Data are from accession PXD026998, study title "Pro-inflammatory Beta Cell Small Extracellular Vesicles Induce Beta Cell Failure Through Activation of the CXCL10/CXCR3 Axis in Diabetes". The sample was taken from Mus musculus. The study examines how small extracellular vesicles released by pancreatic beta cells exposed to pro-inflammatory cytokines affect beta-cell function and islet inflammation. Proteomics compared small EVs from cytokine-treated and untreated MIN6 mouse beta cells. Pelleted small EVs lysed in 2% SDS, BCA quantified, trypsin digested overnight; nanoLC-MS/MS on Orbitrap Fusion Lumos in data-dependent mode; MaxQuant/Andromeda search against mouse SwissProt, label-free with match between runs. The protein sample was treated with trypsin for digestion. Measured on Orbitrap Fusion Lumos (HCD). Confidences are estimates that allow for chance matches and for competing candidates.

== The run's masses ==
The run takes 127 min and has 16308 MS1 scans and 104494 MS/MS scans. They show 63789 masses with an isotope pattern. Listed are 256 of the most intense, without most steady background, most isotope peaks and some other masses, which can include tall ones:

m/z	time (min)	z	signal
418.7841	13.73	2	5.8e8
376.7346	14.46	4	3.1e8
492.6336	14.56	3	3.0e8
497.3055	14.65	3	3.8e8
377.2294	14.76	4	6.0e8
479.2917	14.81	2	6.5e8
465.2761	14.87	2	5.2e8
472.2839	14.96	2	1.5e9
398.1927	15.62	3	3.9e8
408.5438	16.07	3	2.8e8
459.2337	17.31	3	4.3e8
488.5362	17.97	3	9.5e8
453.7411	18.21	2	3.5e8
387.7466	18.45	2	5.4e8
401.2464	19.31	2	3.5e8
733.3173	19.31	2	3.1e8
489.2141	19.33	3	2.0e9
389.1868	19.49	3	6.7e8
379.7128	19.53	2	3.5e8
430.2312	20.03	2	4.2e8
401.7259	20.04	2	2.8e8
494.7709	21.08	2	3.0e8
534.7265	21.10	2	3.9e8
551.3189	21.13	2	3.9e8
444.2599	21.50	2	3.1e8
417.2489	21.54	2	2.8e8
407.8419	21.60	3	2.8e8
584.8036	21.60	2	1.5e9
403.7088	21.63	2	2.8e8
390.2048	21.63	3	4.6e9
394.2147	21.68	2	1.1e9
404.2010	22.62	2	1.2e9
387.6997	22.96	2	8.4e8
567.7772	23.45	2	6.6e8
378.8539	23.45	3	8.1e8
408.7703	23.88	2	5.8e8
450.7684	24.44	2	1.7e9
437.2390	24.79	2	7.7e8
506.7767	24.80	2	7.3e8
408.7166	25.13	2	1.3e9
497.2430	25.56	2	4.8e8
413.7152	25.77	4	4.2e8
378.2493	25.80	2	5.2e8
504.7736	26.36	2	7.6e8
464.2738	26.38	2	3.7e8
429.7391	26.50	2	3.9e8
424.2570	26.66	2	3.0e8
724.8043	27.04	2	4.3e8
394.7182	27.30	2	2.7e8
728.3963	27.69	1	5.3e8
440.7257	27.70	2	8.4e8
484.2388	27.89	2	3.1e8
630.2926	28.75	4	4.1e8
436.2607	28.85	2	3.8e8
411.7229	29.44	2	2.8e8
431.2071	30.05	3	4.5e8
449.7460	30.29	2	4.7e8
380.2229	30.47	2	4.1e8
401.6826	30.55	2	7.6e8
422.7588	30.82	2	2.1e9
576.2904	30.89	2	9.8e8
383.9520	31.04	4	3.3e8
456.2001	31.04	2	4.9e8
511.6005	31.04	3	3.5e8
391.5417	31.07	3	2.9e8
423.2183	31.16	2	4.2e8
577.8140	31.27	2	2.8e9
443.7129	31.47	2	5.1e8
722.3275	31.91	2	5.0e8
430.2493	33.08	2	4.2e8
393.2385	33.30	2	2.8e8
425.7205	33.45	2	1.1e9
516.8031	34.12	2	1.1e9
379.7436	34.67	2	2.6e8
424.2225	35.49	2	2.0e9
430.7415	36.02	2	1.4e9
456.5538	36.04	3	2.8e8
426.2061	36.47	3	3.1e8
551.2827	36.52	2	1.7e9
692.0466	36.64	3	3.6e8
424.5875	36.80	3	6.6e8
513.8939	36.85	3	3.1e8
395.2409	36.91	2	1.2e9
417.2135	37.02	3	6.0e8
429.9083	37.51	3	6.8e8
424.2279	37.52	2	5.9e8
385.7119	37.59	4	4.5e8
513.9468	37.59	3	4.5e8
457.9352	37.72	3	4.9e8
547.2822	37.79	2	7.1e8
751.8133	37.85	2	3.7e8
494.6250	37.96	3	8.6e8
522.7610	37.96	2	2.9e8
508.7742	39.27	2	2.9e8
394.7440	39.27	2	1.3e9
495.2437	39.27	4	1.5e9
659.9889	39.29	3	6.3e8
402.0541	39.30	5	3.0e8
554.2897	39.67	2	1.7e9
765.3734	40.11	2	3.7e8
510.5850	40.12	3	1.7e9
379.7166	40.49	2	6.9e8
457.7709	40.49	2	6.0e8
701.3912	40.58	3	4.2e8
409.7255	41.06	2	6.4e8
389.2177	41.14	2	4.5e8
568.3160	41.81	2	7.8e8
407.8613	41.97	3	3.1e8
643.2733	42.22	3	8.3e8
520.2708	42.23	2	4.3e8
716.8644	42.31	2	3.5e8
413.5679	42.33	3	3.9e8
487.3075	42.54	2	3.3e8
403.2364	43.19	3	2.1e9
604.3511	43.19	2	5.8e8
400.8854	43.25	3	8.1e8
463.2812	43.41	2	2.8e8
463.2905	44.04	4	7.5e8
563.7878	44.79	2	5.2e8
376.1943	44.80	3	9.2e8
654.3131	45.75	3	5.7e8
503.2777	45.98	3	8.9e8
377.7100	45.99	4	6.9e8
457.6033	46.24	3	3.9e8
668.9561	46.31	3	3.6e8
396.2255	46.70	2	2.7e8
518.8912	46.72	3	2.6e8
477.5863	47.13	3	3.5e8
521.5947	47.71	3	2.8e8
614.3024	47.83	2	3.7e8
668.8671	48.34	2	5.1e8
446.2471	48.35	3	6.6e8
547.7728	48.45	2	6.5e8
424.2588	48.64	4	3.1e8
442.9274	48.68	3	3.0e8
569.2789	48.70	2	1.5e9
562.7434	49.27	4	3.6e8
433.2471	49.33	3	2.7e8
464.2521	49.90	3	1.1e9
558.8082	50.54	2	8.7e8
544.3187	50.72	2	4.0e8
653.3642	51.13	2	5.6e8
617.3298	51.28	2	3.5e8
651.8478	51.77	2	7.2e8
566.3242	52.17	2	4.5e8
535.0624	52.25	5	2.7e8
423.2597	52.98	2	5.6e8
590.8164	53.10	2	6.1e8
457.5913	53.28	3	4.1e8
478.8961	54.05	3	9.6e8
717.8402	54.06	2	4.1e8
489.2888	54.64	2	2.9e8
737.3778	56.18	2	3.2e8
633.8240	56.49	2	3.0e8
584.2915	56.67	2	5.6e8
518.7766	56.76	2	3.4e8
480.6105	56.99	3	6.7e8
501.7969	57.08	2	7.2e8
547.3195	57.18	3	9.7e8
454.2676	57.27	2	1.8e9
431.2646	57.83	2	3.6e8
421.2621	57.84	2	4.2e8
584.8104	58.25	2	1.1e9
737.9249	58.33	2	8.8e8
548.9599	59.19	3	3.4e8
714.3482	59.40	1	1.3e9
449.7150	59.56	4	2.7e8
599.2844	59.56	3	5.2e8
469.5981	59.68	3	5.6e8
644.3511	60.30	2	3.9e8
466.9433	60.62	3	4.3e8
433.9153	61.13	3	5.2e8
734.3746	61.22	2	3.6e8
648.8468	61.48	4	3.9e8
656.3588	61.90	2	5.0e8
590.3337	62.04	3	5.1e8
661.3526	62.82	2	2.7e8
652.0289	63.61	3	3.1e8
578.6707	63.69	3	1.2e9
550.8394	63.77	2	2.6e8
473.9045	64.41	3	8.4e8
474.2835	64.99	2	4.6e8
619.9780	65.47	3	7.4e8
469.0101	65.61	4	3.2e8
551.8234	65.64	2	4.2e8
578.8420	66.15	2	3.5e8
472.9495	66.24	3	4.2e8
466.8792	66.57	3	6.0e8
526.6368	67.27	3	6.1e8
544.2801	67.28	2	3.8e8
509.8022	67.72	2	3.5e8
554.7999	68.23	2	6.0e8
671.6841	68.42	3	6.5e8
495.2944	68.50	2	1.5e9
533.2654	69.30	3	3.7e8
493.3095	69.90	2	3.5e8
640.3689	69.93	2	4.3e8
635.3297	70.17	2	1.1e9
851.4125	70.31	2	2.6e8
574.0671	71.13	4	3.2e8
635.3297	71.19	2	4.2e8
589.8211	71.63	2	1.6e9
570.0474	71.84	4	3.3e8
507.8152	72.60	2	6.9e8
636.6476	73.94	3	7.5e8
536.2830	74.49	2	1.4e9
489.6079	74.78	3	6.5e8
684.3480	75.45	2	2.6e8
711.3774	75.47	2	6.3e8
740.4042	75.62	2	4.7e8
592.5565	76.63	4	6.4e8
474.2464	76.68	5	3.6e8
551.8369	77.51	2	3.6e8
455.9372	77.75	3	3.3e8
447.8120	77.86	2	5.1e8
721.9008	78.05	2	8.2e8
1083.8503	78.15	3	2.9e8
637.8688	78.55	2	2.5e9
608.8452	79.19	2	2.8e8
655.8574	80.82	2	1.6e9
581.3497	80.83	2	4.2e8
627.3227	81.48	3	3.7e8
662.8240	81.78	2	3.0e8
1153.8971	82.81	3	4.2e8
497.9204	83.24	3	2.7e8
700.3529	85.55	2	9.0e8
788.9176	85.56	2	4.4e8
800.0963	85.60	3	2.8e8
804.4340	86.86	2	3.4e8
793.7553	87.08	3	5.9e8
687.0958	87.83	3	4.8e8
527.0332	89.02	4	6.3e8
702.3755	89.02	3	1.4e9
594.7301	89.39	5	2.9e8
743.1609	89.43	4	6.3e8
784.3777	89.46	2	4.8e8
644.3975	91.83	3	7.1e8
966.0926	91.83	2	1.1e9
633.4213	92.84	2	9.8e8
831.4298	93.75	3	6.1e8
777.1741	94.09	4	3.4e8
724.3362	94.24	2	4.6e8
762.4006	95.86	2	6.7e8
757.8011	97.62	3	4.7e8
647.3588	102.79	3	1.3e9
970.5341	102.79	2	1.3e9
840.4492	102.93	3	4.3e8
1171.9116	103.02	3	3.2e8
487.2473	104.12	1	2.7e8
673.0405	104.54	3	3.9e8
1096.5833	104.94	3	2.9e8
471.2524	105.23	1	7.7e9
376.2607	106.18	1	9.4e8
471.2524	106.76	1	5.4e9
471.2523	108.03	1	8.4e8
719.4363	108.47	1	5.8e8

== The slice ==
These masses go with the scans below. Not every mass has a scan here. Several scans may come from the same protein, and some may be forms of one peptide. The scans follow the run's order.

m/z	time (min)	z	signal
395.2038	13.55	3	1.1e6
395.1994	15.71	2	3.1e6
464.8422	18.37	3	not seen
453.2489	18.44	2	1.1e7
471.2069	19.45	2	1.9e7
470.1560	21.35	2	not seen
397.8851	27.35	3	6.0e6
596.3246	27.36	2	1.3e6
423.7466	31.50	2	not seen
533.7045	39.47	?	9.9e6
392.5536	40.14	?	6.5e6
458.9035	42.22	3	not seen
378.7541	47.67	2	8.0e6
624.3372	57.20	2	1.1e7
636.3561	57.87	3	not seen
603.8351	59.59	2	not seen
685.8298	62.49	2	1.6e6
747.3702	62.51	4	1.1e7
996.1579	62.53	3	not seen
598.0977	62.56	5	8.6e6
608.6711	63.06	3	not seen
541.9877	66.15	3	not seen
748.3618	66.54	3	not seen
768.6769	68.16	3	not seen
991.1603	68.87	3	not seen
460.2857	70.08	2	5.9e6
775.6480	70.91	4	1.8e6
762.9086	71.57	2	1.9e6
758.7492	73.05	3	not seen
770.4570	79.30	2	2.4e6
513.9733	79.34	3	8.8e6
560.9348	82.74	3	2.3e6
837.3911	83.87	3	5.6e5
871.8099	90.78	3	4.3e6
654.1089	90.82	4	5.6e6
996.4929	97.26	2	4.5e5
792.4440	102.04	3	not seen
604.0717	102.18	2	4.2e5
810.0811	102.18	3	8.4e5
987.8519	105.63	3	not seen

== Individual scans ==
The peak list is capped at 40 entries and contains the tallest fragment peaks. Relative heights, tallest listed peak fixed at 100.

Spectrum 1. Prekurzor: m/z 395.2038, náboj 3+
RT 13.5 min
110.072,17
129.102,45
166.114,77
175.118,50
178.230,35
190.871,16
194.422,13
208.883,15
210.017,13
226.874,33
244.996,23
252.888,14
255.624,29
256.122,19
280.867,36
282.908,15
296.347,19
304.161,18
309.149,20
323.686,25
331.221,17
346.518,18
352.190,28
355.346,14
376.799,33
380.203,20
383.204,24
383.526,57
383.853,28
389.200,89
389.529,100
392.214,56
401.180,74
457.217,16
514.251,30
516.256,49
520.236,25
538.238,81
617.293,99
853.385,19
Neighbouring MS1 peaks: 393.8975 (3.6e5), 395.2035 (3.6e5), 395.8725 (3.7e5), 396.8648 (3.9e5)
Candidate: ERDHISDRR
Conf.: strong
Ion assignments: Imm-H = 110.072, y2²⁺ = 166.114, y1 = 175.118, y5²⁺ = 323.686, y2 = 331.221, y8³⁺ = 352.190, prec-H2O³⁺ = 389.200, prec-NH3³⁺ = 389.529, y6²⁺ = 392.214, b3 = 401.180, y4-NH3 = 516.256, b4 = 538.238, b7 = 853.385

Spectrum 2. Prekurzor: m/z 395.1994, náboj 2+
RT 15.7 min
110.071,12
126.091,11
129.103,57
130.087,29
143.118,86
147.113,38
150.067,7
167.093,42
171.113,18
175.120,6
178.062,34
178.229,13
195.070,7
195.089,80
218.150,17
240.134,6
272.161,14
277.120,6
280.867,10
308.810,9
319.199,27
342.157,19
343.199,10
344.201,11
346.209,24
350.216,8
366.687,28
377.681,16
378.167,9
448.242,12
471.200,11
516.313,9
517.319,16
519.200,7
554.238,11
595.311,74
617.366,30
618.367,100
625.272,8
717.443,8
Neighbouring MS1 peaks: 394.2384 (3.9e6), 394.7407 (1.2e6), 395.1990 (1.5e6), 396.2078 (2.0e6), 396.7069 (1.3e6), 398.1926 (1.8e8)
Candidate: GHFETAK
Conf.: very strong
Ion assignments: Imm-H = 110.071, y1-H2O = 129.103, y1-NH3 = 130.087, y1 = 147.113, a2 = 167.093, b2 = 195.089, y2 = 218.150, FE internal = 277.120, y3 = 319.199, b3 = 342.157, y6²⁺ = 366.687, FET internal = 378.167, y4 = 448.242, b4 = 471.200, b5-H2O = 554.238, y5 = 595.311, b6-H2O = 625.272

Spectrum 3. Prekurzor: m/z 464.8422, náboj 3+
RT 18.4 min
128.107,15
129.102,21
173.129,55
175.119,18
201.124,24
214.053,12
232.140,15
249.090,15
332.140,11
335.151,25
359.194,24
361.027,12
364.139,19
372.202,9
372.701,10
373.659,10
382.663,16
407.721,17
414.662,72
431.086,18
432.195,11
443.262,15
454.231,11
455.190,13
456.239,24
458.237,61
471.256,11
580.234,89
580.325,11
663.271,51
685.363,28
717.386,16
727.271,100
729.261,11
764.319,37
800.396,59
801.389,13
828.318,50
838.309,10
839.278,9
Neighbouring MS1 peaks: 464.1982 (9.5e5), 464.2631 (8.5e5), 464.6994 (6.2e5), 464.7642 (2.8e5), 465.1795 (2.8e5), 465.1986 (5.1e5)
Candidate: unidentified

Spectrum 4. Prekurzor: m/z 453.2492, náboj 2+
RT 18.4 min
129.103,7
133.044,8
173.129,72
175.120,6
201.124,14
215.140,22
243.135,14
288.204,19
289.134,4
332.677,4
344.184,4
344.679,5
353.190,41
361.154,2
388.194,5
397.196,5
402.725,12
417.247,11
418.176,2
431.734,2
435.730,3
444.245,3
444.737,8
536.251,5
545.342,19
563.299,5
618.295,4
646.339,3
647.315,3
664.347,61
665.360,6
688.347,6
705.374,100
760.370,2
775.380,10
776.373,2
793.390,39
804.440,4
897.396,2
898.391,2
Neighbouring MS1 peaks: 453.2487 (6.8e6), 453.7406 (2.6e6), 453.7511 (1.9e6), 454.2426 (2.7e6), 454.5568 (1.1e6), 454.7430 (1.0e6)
Candidate: TVC[Carbamidomethyl]KEIR
Conf.: very strong
Ion assignments: Imm-C(cam) = 133.044, a2 = 173.129, y1 = 175.120, b2 = 201.124, y2 = 288.204, C[Carbamidomethyl]K internal = 289.134, y5-H2O²⁺ = 344.184, y5-NH3²⁺ = 344.679, y5²⁺ = 353.190, b3 = 361.154, y6²⁺ = 402.725, y3 = 417.247, C[Carbamidomethyl]KE internal = 418.176, prec-H2O²⁺ = 444.245, prec-NH3²⁺ = 444.737, y4 = 545.342, b5 = 618.295, y5-NH3 = 688.347, y5 = 705.374, y6 = 804.440
Likely co-fragmented peptide: IETMREK (2+, m/z 453.74): b2 = 243.135, y4 = 563.299, y5 = 664.347, b6 = 760.370, y6 = 793.390

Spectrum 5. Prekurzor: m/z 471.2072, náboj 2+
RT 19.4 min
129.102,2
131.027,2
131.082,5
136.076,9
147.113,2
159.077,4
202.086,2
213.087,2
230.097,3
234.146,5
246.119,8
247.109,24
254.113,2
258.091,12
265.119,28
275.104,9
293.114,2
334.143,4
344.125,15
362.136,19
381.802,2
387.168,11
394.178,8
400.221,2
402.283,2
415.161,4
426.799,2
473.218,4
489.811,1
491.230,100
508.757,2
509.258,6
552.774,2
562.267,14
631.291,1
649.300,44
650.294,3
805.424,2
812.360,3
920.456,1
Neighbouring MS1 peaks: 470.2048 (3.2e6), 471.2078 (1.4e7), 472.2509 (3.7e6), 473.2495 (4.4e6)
Candidate: YETGPC[Carbamidomethyl]SK
Conf.: strong
Ion assignments: y1-H2O = 129.102, TG-CO internal = 131.082, Imm-Y = 136.076, y1 = 147.113, TG internal = 159.077, PC[Carbamidomethyl]-CO internal = 230.097, y2 = 234.146, y4²⁺ = 246.119, PC[Carbamidomethyl] internal = 258.091, a2 = 265.119, b2-H2O = 275.104, b2 = 293.114, y3 = 394.178, y4-H2O = 473.218, y4 = 491.230, y6-H2O = 631.291, y6 = 649.300

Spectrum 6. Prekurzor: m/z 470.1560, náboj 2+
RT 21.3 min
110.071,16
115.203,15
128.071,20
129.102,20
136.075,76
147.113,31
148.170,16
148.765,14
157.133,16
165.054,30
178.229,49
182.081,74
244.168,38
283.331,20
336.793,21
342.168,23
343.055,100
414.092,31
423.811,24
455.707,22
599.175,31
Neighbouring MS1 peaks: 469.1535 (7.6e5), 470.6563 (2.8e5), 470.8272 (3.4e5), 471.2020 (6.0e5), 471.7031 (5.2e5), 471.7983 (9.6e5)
Candidate: no peptide assigned

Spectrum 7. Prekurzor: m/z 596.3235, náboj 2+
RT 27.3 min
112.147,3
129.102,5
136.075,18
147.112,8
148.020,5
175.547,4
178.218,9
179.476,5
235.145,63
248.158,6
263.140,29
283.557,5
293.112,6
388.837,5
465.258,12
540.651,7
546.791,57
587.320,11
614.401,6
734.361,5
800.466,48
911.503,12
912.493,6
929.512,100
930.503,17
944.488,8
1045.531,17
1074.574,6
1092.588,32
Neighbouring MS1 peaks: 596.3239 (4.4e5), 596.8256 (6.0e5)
Candidate: VYEGERPLTK
Conf.: very strong
Ion assignments: y1-H2O = 129.102, Imm-Y = 136.075, y1 = 147.112, a2 = 235.145, y2 = 248.158, b2 = 263.140, YE internal = 293.112, y8²⁺ = 465.258, y9²⁺ = 546.791, prec-H2O²⁺ = 587.320, y5 = 614.401, y7 = 800.466, y8-H2O = 911.503, y8-NH3 = 912.493, y8 = 929.512, b8 = 944.488, b9 = 1045.531, y9-H2O = 1074.574

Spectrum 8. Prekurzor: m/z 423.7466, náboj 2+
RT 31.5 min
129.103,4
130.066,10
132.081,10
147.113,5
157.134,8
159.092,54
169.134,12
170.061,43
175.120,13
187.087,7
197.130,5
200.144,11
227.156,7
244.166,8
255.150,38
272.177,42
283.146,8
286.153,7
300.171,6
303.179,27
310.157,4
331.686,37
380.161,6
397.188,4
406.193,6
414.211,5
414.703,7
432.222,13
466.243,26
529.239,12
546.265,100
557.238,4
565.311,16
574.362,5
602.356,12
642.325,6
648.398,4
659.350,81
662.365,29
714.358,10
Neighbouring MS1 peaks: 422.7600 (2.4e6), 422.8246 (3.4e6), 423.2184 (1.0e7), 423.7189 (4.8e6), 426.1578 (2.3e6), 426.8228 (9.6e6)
Candidate: LAPVYQR
Conf.: very strong
Ion assignments: a2 = 157.134, y1 = 175.120, y2-NH3 = 286.153, y2 = 303.179, y5²⁺ = 331.686, y3 = 466.243, y4 = 565.311, y5 = 662.365

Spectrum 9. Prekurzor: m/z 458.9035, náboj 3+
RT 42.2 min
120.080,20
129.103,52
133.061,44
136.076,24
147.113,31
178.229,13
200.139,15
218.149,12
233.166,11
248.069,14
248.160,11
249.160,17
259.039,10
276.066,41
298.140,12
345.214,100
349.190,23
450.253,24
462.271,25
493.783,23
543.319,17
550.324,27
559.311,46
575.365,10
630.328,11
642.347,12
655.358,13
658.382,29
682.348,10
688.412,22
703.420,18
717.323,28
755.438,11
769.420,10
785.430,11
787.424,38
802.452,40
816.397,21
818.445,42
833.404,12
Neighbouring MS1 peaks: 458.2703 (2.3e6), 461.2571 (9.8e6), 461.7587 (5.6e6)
Candidate: DC[Carbamidomethyl]IAKEVVDPTK
Conf.: very strong
Ion assignments: y1-H2O = 129.103, y1 = 147.113, AK internal = 200.139, a2 = 248.069, y2 = 248.160, b2 = 276.066, y3 = 345.214, y9²⁺ = 493.783, y10²⁺ = 550.324, y5 = 559.311, y6 = 658.382, b6 = 717.323, y7-H2O = 769.420, y7 = 787.424, b7 = 816.397

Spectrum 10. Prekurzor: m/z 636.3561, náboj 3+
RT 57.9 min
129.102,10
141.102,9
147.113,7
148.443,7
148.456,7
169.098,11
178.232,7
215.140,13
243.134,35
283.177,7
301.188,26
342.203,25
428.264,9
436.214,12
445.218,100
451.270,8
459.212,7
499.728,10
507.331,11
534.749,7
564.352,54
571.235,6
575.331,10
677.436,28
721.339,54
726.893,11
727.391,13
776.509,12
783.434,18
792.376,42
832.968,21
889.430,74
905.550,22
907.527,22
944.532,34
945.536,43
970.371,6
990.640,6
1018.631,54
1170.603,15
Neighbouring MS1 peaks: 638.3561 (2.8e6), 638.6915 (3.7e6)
Candidate: LEVLGPKPALPAGTEDTAK
Conf.: very strong
Ion assignments: y1-H2O = 129.102, PA-CO internal = 141.102, y1 = 147.113, PA internal = 169.098, a2 = 215.140, b2 = 243.134, GPK internal = 283.177, y3-H2O = 301.188, b3 = 342.203, y9-H2O²⁺ = 436.214, y9²⁺ = 445.218, PKPAL internal = 507.331, PAGTED internal = 571.235, y7 = 721.339, y15²⁺ = 726.893, y15²⁺ M+1 = 727.391, y16²⁺ = 783.434, y8 = 792.376, y17²⁺ = 832.968, y9 = 889.430, b9 = 905.550, a10 = 990.640, b10 = 1018.631, y12 = 1170.603

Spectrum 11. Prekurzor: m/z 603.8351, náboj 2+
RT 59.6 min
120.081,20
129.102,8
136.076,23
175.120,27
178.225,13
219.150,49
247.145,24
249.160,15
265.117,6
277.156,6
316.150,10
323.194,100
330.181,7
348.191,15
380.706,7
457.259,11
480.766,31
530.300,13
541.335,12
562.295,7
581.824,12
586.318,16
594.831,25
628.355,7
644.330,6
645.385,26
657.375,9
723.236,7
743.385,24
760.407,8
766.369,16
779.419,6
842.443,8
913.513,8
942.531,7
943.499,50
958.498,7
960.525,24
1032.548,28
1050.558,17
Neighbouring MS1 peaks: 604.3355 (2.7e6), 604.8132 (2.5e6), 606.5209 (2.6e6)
Candidate: FVTVDSNLRR
Conf.: very strong
Ion assignments: Imm-F = 120.081, y1 = 175.120, a2 = 219.150, b2 = 247.145, TVD internal = 316.150, y5²⁺ = 323.194, b3-H2O = 330.181, b3 = 348.191, y6²⁺ = 380.706, y8²⁺ = 480.766, y9²⁺ = 530.300, prec-H2O²⁺ = 594.831, y5-NH3 = 628.355, y5 = 645.385, y6-NH3 = 743.385, y6 = 760.407, y7-NH3 = 842.443, y8-NH3 = 943.499, y8 = 960.525, b9 = 1032.548

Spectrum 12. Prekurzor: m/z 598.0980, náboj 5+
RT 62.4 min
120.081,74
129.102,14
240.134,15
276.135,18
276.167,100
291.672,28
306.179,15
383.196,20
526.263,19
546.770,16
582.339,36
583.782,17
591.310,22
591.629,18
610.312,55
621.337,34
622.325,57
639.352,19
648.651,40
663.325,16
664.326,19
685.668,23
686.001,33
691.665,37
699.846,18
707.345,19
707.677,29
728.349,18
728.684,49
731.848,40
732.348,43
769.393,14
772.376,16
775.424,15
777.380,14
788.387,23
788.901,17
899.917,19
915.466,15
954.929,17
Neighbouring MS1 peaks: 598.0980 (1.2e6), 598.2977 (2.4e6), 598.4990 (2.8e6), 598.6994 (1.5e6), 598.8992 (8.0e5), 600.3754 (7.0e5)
Candidate: QKPDGIFQEDGPVIHQEM[Oxidation]IGGFRDTR
Conf.: strong
Ion assignments: Imm-F = 120.081, b2-NH3 = 240.134, FQ internal = 276.135, y2 = 276.167, PDGI internal = 383.196, b5 = 526.263, y15³⁺ = 591.310, y16³⁺ = 610.312, b6-H2O = 621.337, b6-NH3 = 622.325, b6 = 639.352, y17³⁺ = 648.651, y11²⁺ = 663.325, y18³⁺ = 691.665, y12-CH4SO²⁺ = 699.846, y12²⁺ = 731.848, y12²⁺ M+1 = 732.348, b7-NH3 = 769.393, y13²⁺ = 788.387

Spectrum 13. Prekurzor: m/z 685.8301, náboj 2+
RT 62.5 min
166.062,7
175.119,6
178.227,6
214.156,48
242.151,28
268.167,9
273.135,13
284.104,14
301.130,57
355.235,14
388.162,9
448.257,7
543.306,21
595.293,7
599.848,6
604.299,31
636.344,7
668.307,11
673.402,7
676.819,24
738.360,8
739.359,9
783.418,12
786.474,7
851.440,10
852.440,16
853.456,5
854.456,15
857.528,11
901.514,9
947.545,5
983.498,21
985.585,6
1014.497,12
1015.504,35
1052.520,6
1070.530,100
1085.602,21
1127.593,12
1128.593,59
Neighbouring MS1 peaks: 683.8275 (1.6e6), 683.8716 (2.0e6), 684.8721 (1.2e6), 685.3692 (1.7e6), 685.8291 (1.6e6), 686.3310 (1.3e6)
Candidate: YHSEAFSINFR
Conf.: very strong
Ion assignments: y1 = 175.119, a2 = 273.135, b2 = 301.130, b3 = 388.162, y10-H2O²⁺ = 595.293, y10²⁺ = 604.299, y5 = 636.344, prec-H2O²⁺ = 676.819, y6 = 783.418, y7 = 854.456, y8 = 983.498, y9-H2O = 1052.520, y9 = 1070.530

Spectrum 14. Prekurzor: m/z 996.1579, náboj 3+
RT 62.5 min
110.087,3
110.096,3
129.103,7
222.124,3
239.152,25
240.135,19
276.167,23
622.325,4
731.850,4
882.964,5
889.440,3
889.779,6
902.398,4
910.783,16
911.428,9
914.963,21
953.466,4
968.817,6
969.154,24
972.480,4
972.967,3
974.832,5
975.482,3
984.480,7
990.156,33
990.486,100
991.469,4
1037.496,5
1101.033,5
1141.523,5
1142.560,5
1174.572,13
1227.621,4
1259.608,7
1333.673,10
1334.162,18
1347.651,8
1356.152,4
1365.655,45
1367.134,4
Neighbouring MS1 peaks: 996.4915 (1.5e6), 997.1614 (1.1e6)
Candidate: QKPDGIFQEDGPVIHQEM[Oxidation]IGGFRDTR
Conf.: strong
Ion assignments: b2-H2O = 239.152, b2-NH3 = 240.135, y2 = 276.167, b6-NH3 = 622.325, y12²⁺ = 731.850, y16-CH4SO²⁺ = 882.964, y16²⁺ = 914.963, y25³⁺ = 953.466, y17²⁺ = 972.480, prec-H2O³⁺ = 990.156, prec-NH3³⁺ = 990.486, y19²⁺ = 1101.033, b10-NH3 = 1141.523, y20-CH4SO²⁺ = 1142.560, y20²⁺ = 1174.572, y22-CH4SO²⁺ = 1227.621, y22²⁺ = 1259.608, b24-NH3²⁺ = 1347.651, b24²⁺ = 1356.152, y24²⁺ = 1365.655

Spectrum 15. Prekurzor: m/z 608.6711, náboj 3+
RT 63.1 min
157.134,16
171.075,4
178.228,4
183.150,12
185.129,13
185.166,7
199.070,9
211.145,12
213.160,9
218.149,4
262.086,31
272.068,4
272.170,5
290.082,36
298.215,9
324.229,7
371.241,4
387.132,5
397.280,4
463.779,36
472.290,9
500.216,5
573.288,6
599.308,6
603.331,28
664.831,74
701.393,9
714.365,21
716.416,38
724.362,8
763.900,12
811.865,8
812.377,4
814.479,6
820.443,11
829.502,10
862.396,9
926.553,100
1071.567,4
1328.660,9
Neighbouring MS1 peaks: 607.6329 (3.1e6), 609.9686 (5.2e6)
Candidate: ALIVVPC[Carbamidomethyl]AEGKIPEEAK
Conf.: very strong
Ion assignments: a2 = 157.134, b2 = 185.129, y2 = 218.149, b3 = 298.215, b4 = 397.280, y5 = 573.288, y12²⁺ = 664.831, y13²⁺ = 714.365, y14²⁺ = 763.900, y7 = 814.479, y15²⁺ = 820.443, y10 = 1071.567, y12 = 1328.660

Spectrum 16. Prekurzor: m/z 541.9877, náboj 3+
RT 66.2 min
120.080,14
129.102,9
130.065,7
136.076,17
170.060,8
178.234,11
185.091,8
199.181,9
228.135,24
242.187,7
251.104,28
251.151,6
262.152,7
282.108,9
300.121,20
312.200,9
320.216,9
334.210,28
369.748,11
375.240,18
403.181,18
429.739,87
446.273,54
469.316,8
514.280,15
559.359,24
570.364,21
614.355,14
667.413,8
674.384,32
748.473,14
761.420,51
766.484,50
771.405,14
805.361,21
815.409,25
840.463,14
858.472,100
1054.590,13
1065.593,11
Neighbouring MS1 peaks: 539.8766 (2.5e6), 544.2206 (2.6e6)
Candidate: LNLKTPVPSDIAISR
Conf.: very strong
Ion assignments: PS internal = 185.091, b2 = 228.135, LK internal = 242.187, y2 = 262.152, PSD-H2O internal = 282.108, PSD internal = 300.121, b6²⁺ = 334.210, y3 = 375.240, y8²⁺ = 429.739, y4 = 446.273, b4 = 469.316, y5 = 559.359, b5 = 570.364, b6 = 667.413, y6 = 674.384, b7-H2O = 748.473, y7 = 761.420, b7 = 766.484, y8-H2O = 840.463, y8 = 858.472, y10 = 1054.590, b10 = 1065.593

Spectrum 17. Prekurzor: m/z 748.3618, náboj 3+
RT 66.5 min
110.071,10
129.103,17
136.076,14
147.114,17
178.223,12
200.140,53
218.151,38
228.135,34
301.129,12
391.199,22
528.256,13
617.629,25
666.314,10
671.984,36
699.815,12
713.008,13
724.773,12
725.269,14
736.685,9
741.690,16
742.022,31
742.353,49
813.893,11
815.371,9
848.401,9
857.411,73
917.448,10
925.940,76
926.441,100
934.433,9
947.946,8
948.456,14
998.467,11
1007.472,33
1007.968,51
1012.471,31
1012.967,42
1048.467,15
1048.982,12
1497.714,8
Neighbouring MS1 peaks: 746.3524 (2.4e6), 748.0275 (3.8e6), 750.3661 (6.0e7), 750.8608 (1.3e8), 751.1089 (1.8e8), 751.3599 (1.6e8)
Candidate: no reliable match

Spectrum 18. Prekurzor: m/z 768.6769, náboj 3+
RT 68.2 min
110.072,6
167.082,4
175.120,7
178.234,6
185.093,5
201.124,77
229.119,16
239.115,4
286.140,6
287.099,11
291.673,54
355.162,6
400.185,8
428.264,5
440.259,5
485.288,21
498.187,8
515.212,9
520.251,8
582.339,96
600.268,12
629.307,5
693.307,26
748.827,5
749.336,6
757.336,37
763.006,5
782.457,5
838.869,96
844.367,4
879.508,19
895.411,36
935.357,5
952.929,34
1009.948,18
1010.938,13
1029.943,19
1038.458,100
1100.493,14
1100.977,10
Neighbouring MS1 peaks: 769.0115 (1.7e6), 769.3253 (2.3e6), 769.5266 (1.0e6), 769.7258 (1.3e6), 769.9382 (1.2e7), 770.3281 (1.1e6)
Candidate: DLGNDIYQWC[Carbamidomethyl]GSSSNRFER
Conf.: very strong
Ion assignments: y1 = 175.120, a2 = 201.124, b2 = 229.119, b3 = 286.140, GND internal = 287.099, b4 = 400.185, b5-NH3 = 498.187, b5 = 515.212, y9²⁺ = 520.251, y10²⁺ = 600.268, y11²⁺ = 693.307, y12-NH3²⁺ = 748.827, y12-NH3²⁺ M+1 = 749.336, y12²⁺ = 757.336, prec-NH3³⁺ = 763.006, y13²⁺ = 838.869, y14²⁺ = 895.411, y15²⁺ = 952.929, y16²⁺ = 1009.948, y17-NH3²⁺ = 1029.943, y17²⁺ = 1038.458

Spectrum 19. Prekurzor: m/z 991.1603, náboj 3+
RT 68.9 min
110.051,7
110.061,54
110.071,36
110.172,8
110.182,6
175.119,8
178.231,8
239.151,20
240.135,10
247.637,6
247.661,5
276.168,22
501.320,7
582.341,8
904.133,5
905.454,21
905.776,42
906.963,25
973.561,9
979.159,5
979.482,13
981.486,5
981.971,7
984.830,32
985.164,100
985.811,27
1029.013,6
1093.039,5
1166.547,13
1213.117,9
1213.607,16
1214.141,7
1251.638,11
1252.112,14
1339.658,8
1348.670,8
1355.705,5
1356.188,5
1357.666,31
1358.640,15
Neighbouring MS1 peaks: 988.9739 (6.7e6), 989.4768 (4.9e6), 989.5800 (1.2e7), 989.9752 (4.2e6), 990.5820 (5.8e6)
Candidate: QKPDGIFQEDGPVIHQEMIGGFRDTR selected as M+1
Conf.: strong
Ion assignments: Imm-H = 110.071, y1 = 175.119, b2-H2O = 239.151, b2-NH3 = 240.135, y2 = 276.168, y16²⁺ = 906.963, prec-H2O³⁺ = 984.830, prec-NH3³⁺ = 985.164, y18²⁺ = 1029.013, y19²⁺ = 1093.039, y20²⁺ = 1166.547, y22²⁺ = 1251.638, b24-NH3²⁺ = 1339.658, y24-H2O²⁺ = 1348.670, y24²⁺ = 1357.666

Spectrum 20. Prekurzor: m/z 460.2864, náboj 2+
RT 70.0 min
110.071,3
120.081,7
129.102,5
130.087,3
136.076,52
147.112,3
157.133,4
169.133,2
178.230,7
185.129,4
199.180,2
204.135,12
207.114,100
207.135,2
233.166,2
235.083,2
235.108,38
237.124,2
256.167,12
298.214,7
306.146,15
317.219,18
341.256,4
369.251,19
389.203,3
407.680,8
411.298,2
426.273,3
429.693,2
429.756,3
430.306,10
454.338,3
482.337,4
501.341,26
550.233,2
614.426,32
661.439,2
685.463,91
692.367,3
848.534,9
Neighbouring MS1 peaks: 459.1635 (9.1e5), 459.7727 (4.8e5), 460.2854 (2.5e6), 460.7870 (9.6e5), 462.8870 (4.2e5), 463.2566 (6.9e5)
Candidate: AYALALLGK
Conf.: very strong
Ion assignments: y1-H2O = 129.102, y1-NH3 = 130.087, Imm-Y = 136.076, y1 = 147.112, AL-CO internal = 157.133, AL internal = 185.129, y2 = 204.135, a2 = 207.114, b2 = 235.108, ALA internal = 256.167, LAL internal = 298.214, b3 = 306.146, y3 = 317.219, ALAL internal = 369.251, LALL internal = 411.298, y4 = 430.306, y5 = 501.341, y6 = 614.426, y7 = 685.463, y8 = 848.534

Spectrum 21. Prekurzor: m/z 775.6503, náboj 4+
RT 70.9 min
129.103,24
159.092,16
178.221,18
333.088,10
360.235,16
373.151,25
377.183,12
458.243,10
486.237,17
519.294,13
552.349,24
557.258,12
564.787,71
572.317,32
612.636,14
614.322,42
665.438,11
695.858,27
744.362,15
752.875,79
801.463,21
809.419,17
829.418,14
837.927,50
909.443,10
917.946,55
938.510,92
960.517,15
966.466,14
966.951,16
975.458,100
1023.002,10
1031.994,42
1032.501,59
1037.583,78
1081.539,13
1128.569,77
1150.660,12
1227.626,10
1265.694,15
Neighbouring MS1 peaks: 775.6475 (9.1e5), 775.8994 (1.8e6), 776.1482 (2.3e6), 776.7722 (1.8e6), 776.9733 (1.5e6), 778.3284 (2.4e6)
Candidate: GEWIKPGAVVIDC[Carbamidomethyl]GINYVPDDTKPN[Deamidated]GRK
Conf.: very strong
Ion assignments: y1-H2O = 129.103, y4³⁺ = 159.092, DC[Carbamidomethyl]G internal = 333.088, y3 = 360.235, b3 = 373.151, NYV internal = 377.183, y4-NH3 = 458.243, b4 = 486.237, b10²⁺ = 519.294, PDDTK internal = 557.258, y10²⁺ = 564.787, y5 = 572.317, b5 = 614.322, y12²⁺ = 695.858, y13-NH3²⁺ = 744.362, y13²⁺ = 752.875, y7 = 801.463, y14²⁺ = 809.419, y23³⁺ = 829.418, y15²⁺ = 837.927, y16-NH3²⁺ = 909.443, y16²⁺ = 917.946, b9 = 938.510, y17-H2O²⁺ = 966.466, y17-NH3²⁺ = 966.951, y17²⁺ = 975.458, y18-H2O²⁺ = 1023.002, y18²⁺ = 1031.994, y18²⁺ M+1 = 1032.501, b10 = 1037.583, y19²⁺ = 1081.539, y10 = 1128.569, b11 = 1150.660, y11 = 1227.626, b12 = 1265.694

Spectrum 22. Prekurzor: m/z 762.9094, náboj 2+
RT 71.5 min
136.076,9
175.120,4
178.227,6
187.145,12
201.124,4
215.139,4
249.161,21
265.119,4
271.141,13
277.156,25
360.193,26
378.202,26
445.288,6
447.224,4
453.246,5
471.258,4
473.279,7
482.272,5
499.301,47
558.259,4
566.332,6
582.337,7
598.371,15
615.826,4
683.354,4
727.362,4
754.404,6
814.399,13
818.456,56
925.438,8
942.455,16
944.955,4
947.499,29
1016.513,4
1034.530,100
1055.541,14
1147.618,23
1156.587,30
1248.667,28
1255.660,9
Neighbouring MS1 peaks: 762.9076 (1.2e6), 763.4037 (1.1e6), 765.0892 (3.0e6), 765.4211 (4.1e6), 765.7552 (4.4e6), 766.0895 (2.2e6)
Candidate: LYTISEGYVPNLR
Conf.: very strong
Ion assignments: Imm-Y = 136.076, y1 = 175.120, TI-CO internal = 187.145, IS internal = 201.124, TI internal = 215.139, a2 = 249.161, YT internal = 265.119, b2 = 277.156, b3-H2O = 360.193, b3 = 378.202, b4-H2O = 473.279, y4-NH3 = 482.272, y4 = 499.301, y5 = 598.371, y11-H2O²⁺ = 615.826, prec-NH3²⁺ = 754.404, y7 = 818.456, y8 = 947.499, y9-H2O = 1016.513, y9 = 1034.530, y10 = 1147.618, y11 = 1248.667
Likely co-fragmented peptide: AAQVTIQSSGTFSTK (2+, m/z 763.40): b3 = 271.141, b5 = 471.258, y7 = 727.362, y8 = 814.399, y9 = 942.455, y10 = 1055.541, y11 = 1156.587, y12 = 1255.660

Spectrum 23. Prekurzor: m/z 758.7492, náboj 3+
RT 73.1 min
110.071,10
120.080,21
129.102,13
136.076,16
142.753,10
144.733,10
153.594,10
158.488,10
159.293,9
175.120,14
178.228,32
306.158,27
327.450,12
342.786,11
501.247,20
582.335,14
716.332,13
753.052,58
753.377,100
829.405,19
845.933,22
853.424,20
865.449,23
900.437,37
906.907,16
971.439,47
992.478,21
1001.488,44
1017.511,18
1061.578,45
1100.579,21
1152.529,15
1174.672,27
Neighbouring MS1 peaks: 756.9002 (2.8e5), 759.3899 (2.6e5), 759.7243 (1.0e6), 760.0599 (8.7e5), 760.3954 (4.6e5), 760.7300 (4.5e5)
Candidate: ALAFHPVEPVLVTASEDHTLK
Conf.: strong
Ion assignments: Imm-H = 110.071, Imm-F = 120.080, y1-H2O = 129.102, y9²⁺ = 501.247, y7 = 829.405, b8 = 865.449, y8 = 900.437, y9 = 1001.488, b10 = 1061.578, y10 = 1100.579, b11 = 1174.672

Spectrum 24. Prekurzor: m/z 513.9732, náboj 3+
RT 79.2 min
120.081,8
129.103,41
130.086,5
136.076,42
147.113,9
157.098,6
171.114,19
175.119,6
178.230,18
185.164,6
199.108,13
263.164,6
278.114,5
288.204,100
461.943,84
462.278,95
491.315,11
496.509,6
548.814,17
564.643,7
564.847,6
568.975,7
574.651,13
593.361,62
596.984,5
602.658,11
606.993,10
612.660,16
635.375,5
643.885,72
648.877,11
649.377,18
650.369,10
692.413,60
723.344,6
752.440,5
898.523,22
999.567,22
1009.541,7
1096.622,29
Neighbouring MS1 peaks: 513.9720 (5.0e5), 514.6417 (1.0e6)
Candidate: GVPTGFVLPIRDIR
Conf.: very strong
Ion assignments: Imm-F = 120.081, a2 = 129.103, b2 = 157.098, PT-CO internal = 171.114, y1 = 175.119, PT internal = 199.108, y2 = 288.204, y12³⁺ = 461.943, y12³⁺ M+1 = 462.278, y8²⁺ = 491.315, y9²⁺ = 564.847, y10²⁺ = 593.361, y11-NH3²⁺ = 635.375, y11²⁺ = 643.885, y12²⁺ = 692.413, y6-NH3 = 752.440

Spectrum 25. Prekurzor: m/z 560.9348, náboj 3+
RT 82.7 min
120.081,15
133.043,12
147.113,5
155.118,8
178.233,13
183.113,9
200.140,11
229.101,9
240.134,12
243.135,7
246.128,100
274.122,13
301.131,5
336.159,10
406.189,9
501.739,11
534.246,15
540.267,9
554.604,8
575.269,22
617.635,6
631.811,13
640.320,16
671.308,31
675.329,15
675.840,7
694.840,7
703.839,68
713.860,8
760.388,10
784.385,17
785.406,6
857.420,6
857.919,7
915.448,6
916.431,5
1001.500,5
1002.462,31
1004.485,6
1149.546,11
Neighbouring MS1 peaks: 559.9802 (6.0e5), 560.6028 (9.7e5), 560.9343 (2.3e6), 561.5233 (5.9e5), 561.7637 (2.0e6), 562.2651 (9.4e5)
Candidate: none found

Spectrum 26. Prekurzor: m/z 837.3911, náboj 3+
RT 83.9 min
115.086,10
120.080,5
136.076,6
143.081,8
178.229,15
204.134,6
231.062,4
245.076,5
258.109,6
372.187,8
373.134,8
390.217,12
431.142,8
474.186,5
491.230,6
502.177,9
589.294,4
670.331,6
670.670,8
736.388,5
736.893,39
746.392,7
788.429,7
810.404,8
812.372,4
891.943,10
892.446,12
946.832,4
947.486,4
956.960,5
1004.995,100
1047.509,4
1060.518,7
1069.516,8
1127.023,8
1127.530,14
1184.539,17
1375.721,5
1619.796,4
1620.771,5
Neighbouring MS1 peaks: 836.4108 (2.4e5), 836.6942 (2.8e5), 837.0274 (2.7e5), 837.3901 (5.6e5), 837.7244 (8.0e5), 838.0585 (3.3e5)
Candidate: AADDEPEYEDGRGFGIGELVWGK
Conf.: strong
Ion assignments: a2 = 115.086, Imm-F = 120.080, Imm-Y = 136.076, b2 = 143.081, y2 = 204.134, DD internal = 231.062, DE internal = 245.076, b3 = 258.109, b4 = 373.134, y3 = 390.217, ADDE internal = 431.142, b5 = 502.177, y14-H2O²⁺ = 736.893, y7 = 788.429, y15²⁺ = 810.404, y16²⁺ = 891.943, y16²⁺ M+1 = 892.446, y18²⁺ = 1004.995, y19-H2O²⁺ = 1060.518, y19²⁺ = 1069.516, y20²⁺ = 1127.023, y20²⁺ M+1 = 1127.530, y21²⁺ = 1184.539, y15 = 1619.796

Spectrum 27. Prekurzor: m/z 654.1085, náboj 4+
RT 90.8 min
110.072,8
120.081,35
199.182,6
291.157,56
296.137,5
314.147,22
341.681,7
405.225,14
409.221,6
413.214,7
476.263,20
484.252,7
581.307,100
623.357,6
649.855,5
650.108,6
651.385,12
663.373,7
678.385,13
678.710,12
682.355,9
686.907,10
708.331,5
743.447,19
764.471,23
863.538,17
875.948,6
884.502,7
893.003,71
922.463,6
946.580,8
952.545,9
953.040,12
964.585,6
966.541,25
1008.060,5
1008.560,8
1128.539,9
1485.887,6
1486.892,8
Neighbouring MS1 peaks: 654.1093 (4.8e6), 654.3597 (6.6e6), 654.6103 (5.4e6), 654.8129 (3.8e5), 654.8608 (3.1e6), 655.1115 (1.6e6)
Candidate: LLSHSLLVTLASHLPSDFTPAVHAS
Conf.: very strong
Ion assignments: Imm-H = 110.072, Imm-F = 120.081, a2 = 199.182, y6²⁺ = 291.157, y3-H2O = 296.137, y3 = 314.147, y7²⁺ = 341.681, PAVH internal = 405.225, LASH internal = 409.221, y4 = 413.214, PAVHA internal = 476.263, y5 = 484.252, y6 = 581.307, prec-NH3⁴⁺ = 649.855, prec-NH3⁴⁺ M+1 = 650.108, b6 = 651.385, y7 = 682.355, b13²⁺ = 686.907, b14²⁺ = 743.447, b7 = 764.471, b8 = 863.538, y17²⁺ = 875.948, b17²⁺ = 893.003, b9-H2O = 946.580, b9 = 964.585, b18²⁺ = 966.541, b19-H2O²⁺ = 1008.060, b19-H2O²⁺ M+1 = 1008.560, y11 = 1128.539, b14 = 1485.887, b14 M+1 = 1486.892

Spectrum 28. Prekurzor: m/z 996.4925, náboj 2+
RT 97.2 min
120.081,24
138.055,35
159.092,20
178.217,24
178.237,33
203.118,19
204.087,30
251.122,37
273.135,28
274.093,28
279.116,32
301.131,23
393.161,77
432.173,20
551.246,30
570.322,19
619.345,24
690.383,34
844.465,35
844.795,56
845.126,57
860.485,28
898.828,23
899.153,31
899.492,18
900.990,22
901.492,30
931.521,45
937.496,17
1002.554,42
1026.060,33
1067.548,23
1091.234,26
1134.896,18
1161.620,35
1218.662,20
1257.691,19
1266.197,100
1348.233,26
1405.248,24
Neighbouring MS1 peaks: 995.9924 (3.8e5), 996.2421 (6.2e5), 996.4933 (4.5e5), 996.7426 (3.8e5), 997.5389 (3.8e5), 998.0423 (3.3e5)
Candidate: unassigned

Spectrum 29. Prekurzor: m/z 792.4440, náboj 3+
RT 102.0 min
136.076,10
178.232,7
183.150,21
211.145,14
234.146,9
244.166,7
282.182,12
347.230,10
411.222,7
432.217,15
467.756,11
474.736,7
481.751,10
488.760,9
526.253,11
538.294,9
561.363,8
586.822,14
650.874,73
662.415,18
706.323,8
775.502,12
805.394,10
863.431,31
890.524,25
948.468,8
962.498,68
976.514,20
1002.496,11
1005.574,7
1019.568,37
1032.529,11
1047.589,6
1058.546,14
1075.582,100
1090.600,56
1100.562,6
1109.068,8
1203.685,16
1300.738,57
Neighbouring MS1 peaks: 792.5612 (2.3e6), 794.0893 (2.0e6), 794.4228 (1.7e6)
Candidate: VPTAHLEDVLPLAEDITTILSK
Conf.: very strong
Ion assignments: LP-CO internal = 183.150, LP internal = 211.145, y2 = 234.146, PLA internal = 282.182, y3 = 347.230, PLAE internal = 411.222, b8²⁺ = 432.217, b9²⁺ = 481.751, PLAED internal = 526.253, b10²⁺ = 538.294, y5 = 561.363, b11²⁺ = 586.822, y12²⁺ = 650.874, y6 = 662.415, y7 = 775.502, b8 = 863.431, y8 = 890.524, b9 = 962.498, y9 = 1019.568, a10 = 1047.589, b10 = 1075.582, y10 = 1090.600, y11 = 1203.685, y12 = 1300.738

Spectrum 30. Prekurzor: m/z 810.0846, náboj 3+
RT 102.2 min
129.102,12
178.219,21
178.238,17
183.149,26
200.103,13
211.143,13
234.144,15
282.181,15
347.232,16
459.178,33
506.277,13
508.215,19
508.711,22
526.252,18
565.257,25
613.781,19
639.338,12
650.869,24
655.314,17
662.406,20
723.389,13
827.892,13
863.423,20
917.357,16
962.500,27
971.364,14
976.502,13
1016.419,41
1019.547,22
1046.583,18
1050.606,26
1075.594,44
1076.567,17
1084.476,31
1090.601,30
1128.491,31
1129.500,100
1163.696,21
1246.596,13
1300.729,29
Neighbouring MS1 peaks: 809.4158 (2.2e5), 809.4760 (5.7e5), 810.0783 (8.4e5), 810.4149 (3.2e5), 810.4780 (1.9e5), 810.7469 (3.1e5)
Candidate: VPTAHLEDVLPLAEDITTILSK, carrying an iron(III) ion in place of three protons (+52.911 Da) at an undetermined site
Conf.: weak
Ion assignments: y1-H2O = 129.102, y2 = 234.144, PLA internal = 282.181, y3 = 347.232, b5 = 506.277, b9²⁺ = 508.215, PLAED internal = 526.252, PLAEDI internal = 639.338, y12²⁺ = 650.869, y6 = 662.406, y9 = 1019.547, y10 = 1090.601, b10 = 1128.491, y12 = 1300.729

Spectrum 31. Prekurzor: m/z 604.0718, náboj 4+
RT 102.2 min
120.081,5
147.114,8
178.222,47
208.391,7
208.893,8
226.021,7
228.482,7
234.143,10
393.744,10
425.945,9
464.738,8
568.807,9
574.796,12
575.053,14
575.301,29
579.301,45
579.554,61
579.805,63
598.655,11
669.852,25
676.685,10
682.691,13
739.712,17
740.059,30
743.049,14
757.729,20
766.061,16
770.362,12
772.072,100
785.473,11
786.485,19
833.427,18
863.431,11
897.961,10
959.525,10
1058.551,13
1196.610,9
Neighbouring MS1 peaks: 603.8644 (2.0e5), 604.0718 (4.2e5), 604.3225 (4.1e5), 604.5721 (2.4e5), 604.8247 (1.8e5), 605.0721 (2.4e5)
Candidate: VPTAHLEDVLPLAEDITTILSK plus a calcium ion in place of two protons (+37.947 Da), site not determined
Conf.: weak
Ion assignments: y1 = 147.114, y2 = 234.143, y8²⁺ = 464.738, y21⁴⁺ = 579.301, y21⁴⁺ M+1 = 579.554, y21⁴⁺ M+2 = 579.805, y12²⁺ = 669.852, y20³⁺ = 739.712, y21³⁺ = 772.072, y15²⁺ = 833.427, b8 = 863.431, y16²⁺ = 897.961, y19²⁺ = 1058.551

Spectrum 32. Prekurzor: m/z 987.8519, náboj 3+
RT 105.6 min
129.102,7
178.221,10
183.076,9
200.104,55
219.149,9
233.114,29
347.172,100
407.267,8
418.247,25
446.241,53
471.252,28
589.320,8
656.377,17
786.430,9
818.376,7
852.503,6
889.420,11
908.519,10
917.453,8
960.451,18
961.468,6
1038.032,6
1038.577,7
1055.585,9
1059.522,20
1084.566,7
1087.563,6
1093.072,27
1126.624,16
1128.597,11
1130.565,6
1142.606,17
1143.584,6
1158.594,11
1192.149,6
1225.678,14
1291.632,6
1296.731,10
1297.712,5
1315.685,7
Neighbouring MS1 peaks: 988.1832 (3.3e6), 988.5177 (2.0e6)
Candidate: AQFVPLPVSVSVEFAVAATDC[Carbamidomethyl]IAKEVVD
Conf.: strong
Ion assignments: b2-NH3 = 183.076, b2 = 200.104, y2 = 233.114, b3 = 347.172, VPLP internal = 407.267, a4 = 418.247, b4 = 446.241, y5 = 589.320, b6 = 656.377, b8 = 852.503, y12 = 1291.632, b25²⁺ = 1315.685

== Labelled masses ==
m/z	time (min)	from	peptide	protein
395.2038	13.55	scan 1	ERDHISDRR	Srek1 (or a close relative)
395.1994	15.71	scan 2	GHFETAK	-
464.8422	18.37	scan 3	unlabelled	-
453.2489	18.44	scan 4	TVC[Carbamidomethyl]KEIR	-
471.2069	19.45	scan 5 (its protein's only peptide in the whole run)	YETGPC[Carbamidomethyl]SK	Esrp2 (rests on one peptide)
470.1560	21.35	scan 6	unlabelled	-
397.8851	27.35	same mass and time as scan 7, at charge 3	VYEGERPLTK	Hspa5
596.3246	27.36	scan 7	VYEGERPLTK	Hspa5
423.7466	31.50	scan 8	LAPVYQR	-
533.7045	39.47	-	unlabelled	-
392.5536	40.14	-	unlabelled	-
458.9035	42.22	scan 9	DC[Carbamidomethyl]IAKEVVDPTK	-
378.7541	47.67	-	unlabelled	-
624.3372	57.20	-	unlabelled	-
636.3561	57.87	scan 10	LEVLGPKPALPAGTEDTAK	-
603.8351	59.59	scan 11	FVTVDSNLRR	-
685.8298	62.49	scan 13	YHSEAFSINFR	-
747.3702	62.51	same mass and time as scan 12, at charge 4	QKPDGIFQEDGPVIHQEM[Oxidation]IGGFRDTR	-
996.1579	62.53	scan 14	QKPDGIFQEDGPVIHQEM[Oxidation]IGGFRDTR	-
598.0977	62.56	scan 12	QKPDGIFQEDGPVIHQEM[Oxidation]IGGFRDTR	-
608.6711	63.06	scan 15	ALIVVPC[Carbamidomethyl]AEGKIPEEAK	Srek1 (or a close relative)
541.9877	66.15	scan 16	LNLKTPVPSDIAISR	Mthfd1
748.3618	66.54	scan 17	unlabelled	-
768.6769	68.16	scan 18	DLGNDIYQWC[Carbamidomethyl]GSSSNRFER	-
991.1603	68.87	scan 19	QKPDGIFQEDGPVIHQEMIGGFRDTR selected as M+1	-
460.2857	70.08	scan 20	AYALALLGK	-
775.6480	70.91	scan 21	GEWIKPGAVVIDC[Carbamidomethyl]GINYVPDDTKPN[Deamidated]GRK	Mthfd1
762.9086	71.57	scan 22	LYTISEGYVPNLR	-
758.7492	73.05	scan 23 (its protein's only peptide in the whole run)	ALAFHPVEPVLVTASEDHTLK	Strn3 (rests on one peptide)
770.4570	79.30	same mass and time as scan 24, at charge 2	GVPTGFVLPIRDIR	Mthfd1
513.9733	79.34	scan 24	GVPTGFVLPIRDIR	Mthfd1
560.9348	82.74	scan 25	unlabelled	-
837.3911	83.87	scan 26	AADDEPEYEDGRGFGIGELVWGK	Dnmt3a
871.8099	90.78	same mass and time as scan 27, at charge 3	LLSHSLLVTLASHLPSDFTPAVHAS	-
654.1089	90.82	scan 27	LLSHSLLVTLASHLPSDFTPAVHAS	-
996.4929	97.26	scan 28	unlabelled	-
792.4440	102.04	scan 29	VPTAHLEDVLPLAEDITTILSK	-
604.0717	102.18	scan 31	VPTAHLEDVLPLAEDITTILSK with a calcium ion in place of two protons (+37.947 Da); the site is not settled (only a guess)	-
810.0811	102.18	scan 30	VPTAHLEDVLPLAEDITTILSK with an iron(III) ion in place of three protons (+52.911 Da) (unlocalised) (only a guess)	-
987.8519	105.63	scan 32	AQFVPLPVSVSVEFAVAATDC[Carbamidomethyl]IAKEVVD	-

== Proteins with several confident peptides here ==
- Scans 1 and 15: 2 peptides of Isoform 2 of Splicing regulatory glutamine/lysine-rich protein 1 (Srek1, Q8BZX4-2). These scans cover residues 90-106 and 523-531 of its 610 residues. Each could also come from a close relative.
- Scans 16, 21 and 24: 3 peptides of C-1-tetrahydrofolate synthase, cytoplasmic (Mthfd1, Q922D8). These scans cover residues 224-251, 310-324 and 879-892 of its 935 residues.